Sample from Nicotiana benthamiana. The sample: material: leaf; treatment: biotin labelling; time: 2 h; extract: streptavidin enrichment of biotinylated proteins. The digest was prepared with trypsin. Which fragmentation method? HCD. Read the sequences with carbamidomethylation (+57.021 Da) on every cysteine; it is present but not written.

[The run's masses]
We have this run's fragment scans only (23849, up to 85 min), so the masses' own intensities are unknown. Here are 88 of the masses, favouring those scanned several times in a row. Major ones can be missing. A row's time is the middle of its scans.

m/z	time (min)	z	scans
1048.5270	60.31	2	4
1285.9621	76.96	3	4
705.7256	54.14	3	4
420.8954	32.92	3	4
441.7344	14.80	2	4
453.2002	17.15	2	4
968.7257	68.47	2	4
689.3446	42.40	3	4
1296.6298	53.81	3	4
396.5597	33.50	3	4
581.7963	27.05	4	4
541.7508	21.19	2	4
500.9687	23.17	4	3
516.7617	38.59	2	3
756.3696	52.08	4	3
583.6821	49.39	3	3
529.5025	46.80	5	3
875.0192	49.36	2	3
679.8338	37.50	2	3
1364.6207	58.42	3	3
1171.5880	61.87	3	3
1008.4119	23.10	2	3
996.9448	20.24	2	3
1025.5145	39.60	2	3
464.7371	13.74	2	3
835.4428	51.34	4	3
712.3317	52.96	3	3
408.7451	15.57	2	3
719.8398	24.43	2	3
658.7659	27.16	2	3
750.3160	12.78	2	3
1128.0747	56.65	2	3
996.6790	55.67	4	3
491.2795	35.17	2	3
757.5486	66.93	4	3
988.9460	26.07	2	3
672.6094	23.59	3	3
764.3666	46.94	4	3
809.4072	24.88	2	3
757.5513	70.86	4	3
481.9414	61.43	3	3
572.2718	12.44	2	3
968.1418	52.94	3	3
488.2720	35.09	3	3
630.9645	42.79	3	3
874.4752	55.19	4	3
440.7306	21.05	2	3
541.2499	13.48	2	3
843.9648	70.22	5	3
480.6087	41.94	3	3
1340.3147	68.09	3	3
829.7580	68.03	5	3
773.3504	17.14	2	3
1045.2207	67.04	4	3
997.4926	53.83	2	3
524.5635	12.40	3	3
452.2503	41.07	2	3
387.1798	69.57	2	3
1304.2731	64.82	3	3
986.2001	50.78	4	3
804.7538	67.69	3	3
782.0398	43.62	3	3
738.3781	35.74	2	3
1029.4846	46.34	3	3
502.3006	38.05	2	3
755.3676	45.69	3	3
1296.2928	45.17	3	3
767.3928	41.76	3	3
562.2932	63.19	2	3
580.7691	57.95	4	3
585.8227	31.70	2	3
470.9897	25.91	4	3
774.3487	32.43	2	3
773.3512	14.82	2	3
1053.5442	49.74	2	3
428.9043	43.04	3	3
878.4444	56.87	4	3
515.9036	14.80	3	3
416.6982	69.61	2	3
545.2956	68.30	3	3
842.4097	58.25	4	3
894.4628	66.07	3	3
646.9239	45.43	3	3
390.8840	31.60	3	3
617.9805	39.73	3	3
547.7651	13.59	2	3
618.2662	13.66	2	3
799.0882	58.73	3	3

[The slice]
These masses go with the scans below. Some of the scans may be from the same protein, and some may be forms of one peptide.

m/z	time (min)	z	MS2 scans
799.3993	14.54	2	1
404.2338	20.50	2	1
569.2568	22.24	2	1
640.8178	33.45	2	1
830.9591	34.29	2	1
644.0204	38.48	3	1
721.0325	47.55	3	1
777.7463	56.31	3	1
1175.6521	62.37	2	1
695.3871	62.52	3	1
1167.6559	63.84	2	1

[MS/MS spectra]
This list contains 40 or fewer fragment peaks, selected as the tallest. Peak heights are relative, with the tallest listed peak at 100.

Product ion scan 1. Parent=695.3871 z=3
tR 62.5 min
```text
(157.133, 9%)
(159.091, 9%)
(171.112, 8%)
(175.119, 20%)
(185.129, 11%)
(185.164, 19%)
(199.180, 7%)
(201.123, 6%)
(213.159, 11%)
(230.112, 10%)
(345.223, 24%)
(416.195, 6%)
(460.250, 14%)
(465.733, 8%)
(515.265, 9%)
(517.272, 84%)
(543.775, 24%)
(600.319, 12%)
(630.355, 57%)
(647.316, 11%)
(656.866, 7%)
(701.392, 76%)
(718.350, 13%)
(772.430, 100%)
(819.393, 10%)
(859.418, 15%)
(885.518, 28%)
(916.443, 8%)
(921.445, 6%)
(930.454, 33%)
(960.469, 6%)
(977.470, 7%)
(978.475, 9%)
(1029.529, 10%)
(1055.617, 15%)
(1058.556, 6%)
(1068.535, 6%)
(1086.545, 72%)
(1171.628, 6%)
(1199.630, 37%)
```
Candidate sequences:
1. LPLDSGFEAVGLIAAIGDAVR, leaning
2. LPLDSGFEAVGIIAAIGDAVR, doubtful
Source protein: Uncharacterized protein LOC107832409 isoform X1 (LOC107832409, A0AC58TA63, Nicotiana tabacum)
Fragment ions, assuming the first:
157.13 int(IA-CO)
171.11 int(AV)
175.12 y1
185.13 int(IA)
345.22 y3
460.25 y4
517.27 y5
630.36 y6
701.39 y7
772.43 y8
859.42 b8
885.52 y9
930.45 b9
1029.53 b10
1055.62 y11
1058.56 a11
1068.54 b11-H2O
1086.55 b11
1171.63 a12
1199.63 b12

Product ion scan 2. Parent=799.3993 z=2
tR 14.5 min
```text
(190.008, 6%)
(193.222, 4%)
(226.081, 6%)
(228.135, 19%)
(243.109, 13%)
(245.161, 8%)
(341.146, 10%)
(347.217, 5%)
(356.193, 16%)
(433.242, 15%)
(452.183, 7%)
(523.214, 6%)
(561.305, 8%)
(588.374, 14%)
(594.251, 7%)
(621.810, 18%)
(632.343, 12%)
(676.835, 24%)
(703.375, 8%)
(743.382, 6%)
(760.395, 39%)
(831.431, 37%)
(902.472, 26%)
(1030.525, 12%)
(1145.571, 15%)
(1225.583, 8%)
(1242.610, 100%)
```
Candidate sequences:
1. INQPDQAAGAAQSAQK, confident
Source protein: Ras-related protein RABE1c-like (LOC104213704, A0A1U7VI67, Nicotiana sylvestris)
Fragment ions:
228.14 b2
243.11 int(NQ)
341.15 int(QPD)
356.19 b3
433.24 y4
561.31 y5
621.81 y13²⁺
632.34 y6
676.84 y14-H2O²⁺
703.38 y7
743.38 y8-NH3
760.40 y8
831.43 y9
902.47 y10
1030.53 y11
1145.57 y12
1225.58 y13-NH3
1242.61 y13

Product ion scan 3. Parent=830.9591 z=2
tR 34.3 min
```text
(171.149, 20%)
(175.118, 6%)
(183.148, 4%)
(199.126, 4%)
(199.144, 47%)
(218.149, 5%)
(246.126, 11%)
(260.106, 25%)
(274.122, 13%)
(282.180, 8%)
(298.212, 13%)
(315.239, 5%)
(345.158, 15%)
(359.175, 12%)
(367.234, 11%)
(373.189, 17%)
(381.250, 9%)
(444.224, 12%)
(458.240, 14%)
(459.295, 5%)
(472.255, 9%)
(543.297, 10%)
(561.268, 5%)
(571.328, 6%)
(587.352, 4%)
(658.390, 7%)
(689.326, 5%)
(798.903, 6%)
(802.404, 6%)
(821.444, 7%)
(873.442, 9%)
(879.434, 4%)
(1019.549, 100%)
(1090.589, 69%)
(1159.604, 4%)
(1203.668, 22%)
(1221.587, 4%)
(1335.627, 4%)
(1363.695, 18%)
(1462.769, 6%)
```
Candidate sequences:
1. VVVCIAPTYAQQLAK, confident
Source protein: Uncharacterized protein LOC107832409 isoform X1 (LOC107832409, A0AC58TA63, Nicotiana tabacum)
Fragment ions:
171.15 a2
199.14 b2
218.15 y2
246.13 int(CI-CO)
260.11 int(VC)
274.12 int(CI)
282.18 int(IAP)
298.21 b3
345.16 int(CIA)
359.18 int(VVC)
373.19 int(VCI)
444.22 int(VCIA)
458.24 b4
459.30 y4
472.26 int(VVCI)
561.27 int(PTYAQ)
571.33 b5
587.35 y5
658.39 y6
689.33 int(PTYAQQ)
821.44 y7
1019.55 y9
1090.59 y10
1203.67 y11
1363.70 y12
1462.77 y13

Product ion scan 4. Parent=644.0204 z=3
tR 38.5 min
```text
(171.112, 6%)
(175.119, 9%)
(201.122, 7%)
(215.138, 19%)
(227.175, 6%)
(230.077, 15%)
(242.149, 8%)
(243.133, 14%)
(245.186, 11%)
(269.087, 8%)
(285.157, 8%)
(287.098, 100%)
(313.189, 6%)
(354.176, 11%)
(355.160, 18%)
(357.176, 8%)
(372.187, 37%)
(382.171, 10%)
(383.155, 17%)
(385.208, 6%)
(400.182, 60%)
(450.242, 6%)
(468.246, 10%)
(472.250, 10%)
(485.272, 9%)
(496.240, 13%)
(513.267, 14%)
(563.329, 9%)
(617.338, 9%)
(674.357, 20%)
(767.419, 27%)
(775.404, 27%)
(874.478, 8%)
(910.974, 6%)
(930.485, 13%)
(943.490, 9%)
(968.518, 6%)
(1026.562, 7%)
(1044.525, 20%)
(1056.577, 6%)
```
Candidate sequences:
1. M[Oxidation]ELKPGLSALVTGGASGIGR, fairly confident
Source protein: Uncharacterized protein LOC107832409 isoform X1 (LOC107832409, A0AC58TA63, Nicotiana tabacum)
Fragment ions:
175.12 y1
472.25 b9²⁺
485.27 y11-H2O²⁺
617.34 y7
674.36 y8
767.42 b7-H2O
775.40 y9
874.48 y10
943.49 b9
1056.58 b10
Another precursor seems to contribute: LENYGFIQFR [z=2] - b2 243.13, b3 357.18, y3 450.24, y4 563.33, y7 930.49, y8 1044.53

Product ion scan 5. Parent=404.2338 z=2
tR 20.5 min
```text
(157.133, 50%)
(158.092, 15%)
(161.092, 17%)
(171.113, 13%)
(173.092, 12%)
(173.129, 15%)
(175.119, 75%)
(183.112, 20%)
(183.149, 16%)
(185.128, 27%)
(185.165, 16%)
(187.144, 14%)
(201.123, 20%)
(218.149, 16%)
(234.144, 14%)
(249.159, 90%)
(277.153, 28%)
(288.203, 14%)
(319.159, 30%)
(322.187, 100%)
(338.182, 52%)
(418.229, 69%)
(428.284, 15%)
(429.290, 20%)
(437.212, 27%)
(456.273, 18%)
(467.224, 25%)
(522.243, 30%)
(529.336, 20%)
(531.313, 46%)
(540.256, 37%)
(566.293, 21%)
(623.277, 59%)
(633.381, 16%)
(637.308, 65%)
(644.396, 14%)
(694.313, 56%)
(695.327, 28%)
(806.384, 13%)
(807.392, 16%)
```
Candidate sequences:
1. YLLPSSK, leaning
Source protein: Uncharacterized protein LOC107832409 isoform X1 (LOC107832409, A0AC58TA63, Nicotiana tabacum), if the peptide is right
Fragment ions:
234.14 y2
249.16 a2
277.15 b2
418.23 y4
531.31 y5
644.40 y6

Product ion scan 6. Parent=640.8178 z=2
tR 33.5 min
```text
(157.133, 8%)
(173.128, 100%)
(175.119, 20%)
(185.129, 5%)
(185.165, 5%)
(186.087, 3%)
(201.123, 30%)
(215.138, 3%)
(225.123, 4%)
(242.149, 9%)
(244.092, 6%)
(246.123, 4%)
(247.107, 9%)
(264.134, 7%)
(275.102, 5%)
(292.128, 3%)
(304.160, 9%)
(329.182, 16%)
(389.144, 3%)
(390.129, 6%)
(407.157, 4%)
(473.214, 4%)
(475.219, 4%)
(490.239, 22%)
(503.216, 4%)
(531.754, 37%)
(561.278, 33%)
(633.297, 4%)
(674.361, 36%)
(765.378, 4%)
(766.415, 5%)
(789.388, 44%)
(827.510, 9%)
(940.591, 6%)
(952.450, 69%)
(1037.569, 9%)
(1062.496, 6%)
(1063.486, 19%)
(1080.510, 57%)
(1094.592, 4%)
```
Candidate sequences:
1. SIQYDLAWER, confident
Source protein: Small ribosomal subunit protein bS1c (LOC104248747, A0A1U7YJQ4, Nicotiana sylvestris)
Fragment ions:
157.13 int(LA-CO)
173.13 a2
175.12 y1
185.13 int(LA)
201.12 b2
242.15 int(IQ)
264.13 int(QY-CO)
292.13 int(QY)
304.16 y2
329.18 b3
407.16 int(QYD)
473.21 y3-NH3
475.22 b4-NH3
490.24 y3
531.75 y8-H2O²⁺
561.28 y4
674.36 y5
789.39 y6
952.45 y7
1062.50 y8-H2O
1063.49 y8-NH3
1080.51 y8

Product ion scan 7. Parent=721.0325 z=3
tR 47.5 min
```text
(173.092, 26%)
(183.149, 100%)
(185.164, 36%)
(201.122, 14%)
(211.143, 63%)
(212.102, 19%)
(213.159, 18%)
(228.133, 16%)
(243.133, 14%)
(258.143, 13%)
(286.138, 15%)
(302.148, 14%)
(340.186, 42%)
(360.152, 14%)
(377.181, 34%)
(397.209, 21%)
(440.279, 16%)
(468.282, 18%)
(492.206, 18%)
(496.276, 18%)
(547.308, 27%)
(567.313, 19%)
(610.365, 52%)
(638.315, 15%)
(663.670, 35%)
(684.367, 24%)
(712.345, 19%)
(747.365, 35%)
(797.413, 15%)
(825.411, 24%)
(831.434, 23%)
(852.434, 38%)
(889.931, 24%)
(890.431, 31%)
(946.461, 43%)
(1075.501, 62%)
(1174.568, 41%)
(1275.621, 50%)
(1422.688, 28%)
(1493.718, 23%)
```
Candidate sequences:
1. TAPLEGVAFTVEDFHSALEK, confident
Source protein: Small ribosomal subunit protein bS1c (LOC104248747, A0A1U7YJQ4, Nicotiana sylvestris)
Fragment ions:
173.09 b2
228.13 int(GVA)
258.14 y2-H2O
286.14 int(EGV)
340.19 int(PLE)
397.21 int(PLEG)
496.28 int(PLEGV)
547.31 y5
567.31 int(PLEGVA)
638.32 y11²⁺
663.67 y18³⁺
684.37 y6
747.37 y13²⁺
825.41 y15²⁺
831.43 y7
889.93 y16²⁺
890.43 y16²⁺ iso1
946.46 y8
1075.50 y9
1174.57 y10
1275.62 y11
1422.69 y12
1493.72 y13

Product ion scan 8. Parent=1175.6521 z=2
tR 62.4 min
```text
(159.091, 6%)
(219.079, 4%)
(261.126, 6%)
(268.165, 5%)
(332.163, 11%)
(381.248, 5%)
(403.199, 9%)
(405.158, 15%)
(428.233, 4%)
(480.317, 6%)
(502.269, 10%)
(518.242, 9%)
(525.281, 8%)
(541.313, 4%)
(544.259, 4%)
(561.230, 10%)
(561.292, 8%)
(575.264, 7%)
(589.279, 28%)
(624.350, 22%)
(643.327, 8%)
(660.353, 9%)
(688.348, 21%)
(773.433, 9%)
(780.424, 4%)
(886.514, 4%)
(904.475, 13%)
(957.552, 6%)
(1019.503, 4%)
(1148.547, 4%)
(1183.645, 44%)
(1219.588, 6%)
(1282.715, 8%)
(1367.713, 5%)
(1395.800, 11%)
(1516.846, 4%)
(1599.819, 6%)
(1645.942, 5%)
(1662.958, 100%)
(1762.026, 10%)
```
Candidate sequences:
1. WAM[Oxidation]LAVPGILVPEALGLGNWVK, fairly confident
Source protein: Chlorophyll a-b binding protein, chloroplastic (LOC104239439, A0A1U7XJY4, Nicotiana sylvestris)
Fragment ions:
159.09 imm. W
219.08 int(AM[Oxidation])
261.13 int(M[Oxidation]L)
268.17 int(AVP)
332.16 int(AM[Oxidation]L)
381.25 int(LAVP)
403.20 int(AM[Oxidation]LA)
405.16 b3
480.32 int(PGILV)
518.24 b4
525.28 b5-CH4SO
589.28 b5
624.35 b6-CH4SO
660.35 a6
688.35 b6
773.43 y7
886.51 y8
957.55 y9
1183.65 y11
1282.72 y12
1395.80 y13
1645.94 y16-NH3
1662.96 y16
1762.03 y17
Another precursor seems to contribute: VAGGPLGEVVDPLYPGGSFDPLGLAEDPEAFAELK [z=3] - b9 780.42, y8 904.48, y9 1019.50, y10 1148.55, y11 1219.59, b14 1367.71, y15 1599.82

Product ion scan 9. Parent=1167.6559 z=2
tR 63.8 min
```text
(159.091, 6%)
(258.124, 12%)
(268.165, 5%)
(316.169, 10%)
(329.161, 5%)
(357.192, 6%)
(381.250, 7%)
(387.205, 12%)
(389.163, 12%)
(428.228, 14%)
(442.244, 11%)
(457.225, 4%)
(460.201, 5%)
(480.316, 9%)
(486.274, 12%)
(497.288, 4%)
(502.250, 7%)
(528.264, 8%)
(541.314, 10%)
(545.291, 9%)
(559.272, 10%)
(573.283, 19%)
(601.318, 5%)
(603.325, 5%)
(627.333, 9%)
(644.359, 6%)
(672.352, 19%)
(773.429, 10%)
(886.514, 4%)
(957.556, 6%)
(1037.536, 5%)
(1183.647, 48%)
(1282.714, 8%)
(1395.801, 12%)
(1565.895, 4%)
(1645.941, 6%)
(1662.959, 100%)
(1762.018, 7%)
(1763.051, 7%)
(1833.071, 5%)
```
Relative to scan 8, this peptide measures about 15.99 Da lighter. Recurring here: scan 8's y7, y8, y9, y11, y12, y13, y16 and y17. Moved by the same mass: that scan's b3 to 389.16, b4 to 502.25, b5 to 573.28, b6 to 672.35.
Candidate sequences:
1. WAMLAVPGILVPEALGLGNWVK, confident
Source protein: Chlorophyll a-b binding protein, chloroplastic (LOC104239439, A0A1U7XJY4, Nicotiana sylvestris)
Fragment ions:
159.09 imm. W
258.12 b2
268.17 int(AVP)
316.17 int(AML)
381.25 int(LAVP)
387.21 int(AMLA)
389.16 b3
480.32 int(PGILV)
502.25 b4
545.29 a5
573.28 b5
603.33 y5
644.36 a6
672.35 b6
773.43 y7
886.51 y8
957.56 y9
1183.65 y11
1282.71 y12
1395.80 y13
1565.90 y15
1645.94 y16-NH3
1662.96 y16
1762.02 y17
1833.07 y18

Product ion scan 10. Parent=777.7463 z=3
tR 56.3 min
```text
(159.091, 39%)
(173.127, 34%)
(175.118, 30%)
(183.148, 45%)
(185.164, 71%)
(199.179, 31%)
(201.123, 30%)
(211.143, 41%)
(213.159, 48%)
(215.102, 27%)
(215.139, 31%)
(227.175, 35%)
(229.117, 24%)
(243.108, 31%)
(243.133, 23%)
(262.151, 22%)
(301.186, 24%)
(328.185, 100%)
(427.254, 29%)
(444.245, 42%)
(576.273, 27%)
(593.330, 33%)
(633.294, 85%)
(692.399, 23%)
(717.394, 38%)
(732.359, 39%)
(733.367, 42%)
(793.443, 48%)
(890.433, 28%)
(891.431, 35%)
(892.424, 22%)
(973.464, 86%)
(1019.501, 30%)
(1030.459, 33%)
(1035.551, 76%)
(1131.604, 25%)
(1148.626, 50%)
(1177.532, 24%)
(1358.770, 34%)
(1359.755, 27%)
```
Candidate sequences:
1. VDLVIDM[Oxidation]GNPLLNQTVDAFLK, fairly confident
Source protein: Outer envelope pore protein 16, chloroplastic isoform X1 (LOC107832217, A0A1S4DQ11, Nicotiana tabacum)
Fragment ions:
215.10 b2
328.19 b3
427.25 b4
593.33 y5
692.40 y6
793.44 y7
973.46 b9
1035.55 y9
1131.60 y10-NH3
1148.63 y10
1358.77 y12

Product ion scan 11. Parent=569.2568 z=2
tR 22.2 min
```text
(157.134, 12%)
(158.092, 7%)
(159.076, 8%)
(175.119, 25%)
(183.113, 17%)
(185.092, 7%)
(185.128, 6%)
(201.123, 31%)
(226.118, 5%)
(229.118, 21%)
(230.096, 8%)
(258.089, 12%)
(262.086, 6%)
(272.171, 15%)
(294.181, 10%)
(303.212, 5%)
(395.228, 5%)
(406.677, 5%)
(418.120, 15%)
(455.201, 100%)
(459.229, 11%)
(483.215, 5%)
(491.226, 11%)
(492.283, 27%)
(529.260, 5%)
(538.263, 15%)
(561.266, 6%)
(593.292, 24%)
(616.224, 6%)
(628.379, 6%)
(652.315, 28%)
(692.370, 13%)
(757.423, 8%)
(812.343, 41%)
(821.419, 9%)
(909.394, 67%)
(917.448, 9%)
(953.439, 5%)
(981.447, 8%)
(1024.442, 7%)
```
Candidate sequences:
1. IDPCCPTFK, confident
Source protein: Keratinocyte proline-rich protein-like (LOC104226785, A0A1U7WSE0, Nicotiana sylvestris) (or a close relative)
Fragment ions:
201.12 a2
229.12 b2
230.10 int(PC-CO)
258.09 int(PC)
294.18 y2
395.23 y3
406.68 y6²⁺
418.12 int(PCC)
455.20 y7²⁺
492.28 y4
616.22 int(PCCPT)
652.32 y5
812.34 y6
909.39 y7

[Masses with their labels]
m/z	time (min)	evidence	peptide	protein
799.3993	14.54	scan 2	INQPDQAAGAAQSAQK	Ras-related protein RABE1c-like (A0A1U7VI67)
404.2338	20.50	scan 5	YLLPSSK (uncertain)	Uncharacterized protein LOC107832409 isoform X1 (A0AC58TA63), if the peptide is right
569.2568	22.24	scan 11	IDPCCPTFK	Keratinocyte proline-rich protein-like (A0A1U7WSE0) (or a close relative)
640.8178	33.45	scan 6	SIQYDLAWER	Small ribosomal subunit protein bS1c (A0A1U7YJQ4)
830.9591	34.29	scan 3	VVVCIAPTYAQQLAK	Uncharacterized protein LOC107832409 isoform X1 (A0AC58TA63)
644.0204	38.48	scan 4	M[Oxidation]ELKPGLSALVTGGASGIGR	Uncharacterized protein LOC107832409 isoform X1 (A0AC58TA63)
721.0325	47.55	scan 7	TAPLEGVAFTVEDFHSALEK	Small ribosomal subunit protein bS1c (A0A1U7YJQ4)
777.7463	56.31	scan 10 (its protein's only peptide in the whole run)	VDLVIDM[Oxidation]GNPLLNQTVDAFLK	Outer envelope pore protein 16, chloroplastic isoform X1 (A0A1S4DQ11) (rests on one peptide)
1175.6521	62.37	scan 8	WAM[Oxidation]LAVPGILVPEALGLGNWVK	Chlorophyll a-b binding protein, chloroplastic (A0A1U7XJY4)
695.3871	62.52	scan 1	LPLDSGFEAVGLIAAIGDAVR (I or L uncertain)	Uncharacterized protein LOC107832409 isoform X1 (A0AC58TA63)
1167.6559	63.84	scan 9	WAMLAVPGILVPEALGLGNWVK	Chlorophyll a-b binding protein, chloroplastic (A0A1U7XJY4)

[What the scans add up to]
- Scans 1, 3 and 4: 3 peptides of Uncharacterized protein LOC107832409 isoform X1 (LOC107832409, A0AC58TA63, Nicotiana tabacum). These scans cover residues 1-20, 353-373 and 619-633 of its 634 residues. Scan 5 may belong here too.
- Scans 6 and 7: 2 peptides of Small ribosomal subunit protein bS1c (LOC104248747, A0A1U7YJQ4, Nicotiana sylvestris). These scans cover residues 75-94 and 173-182 of its 417 residues.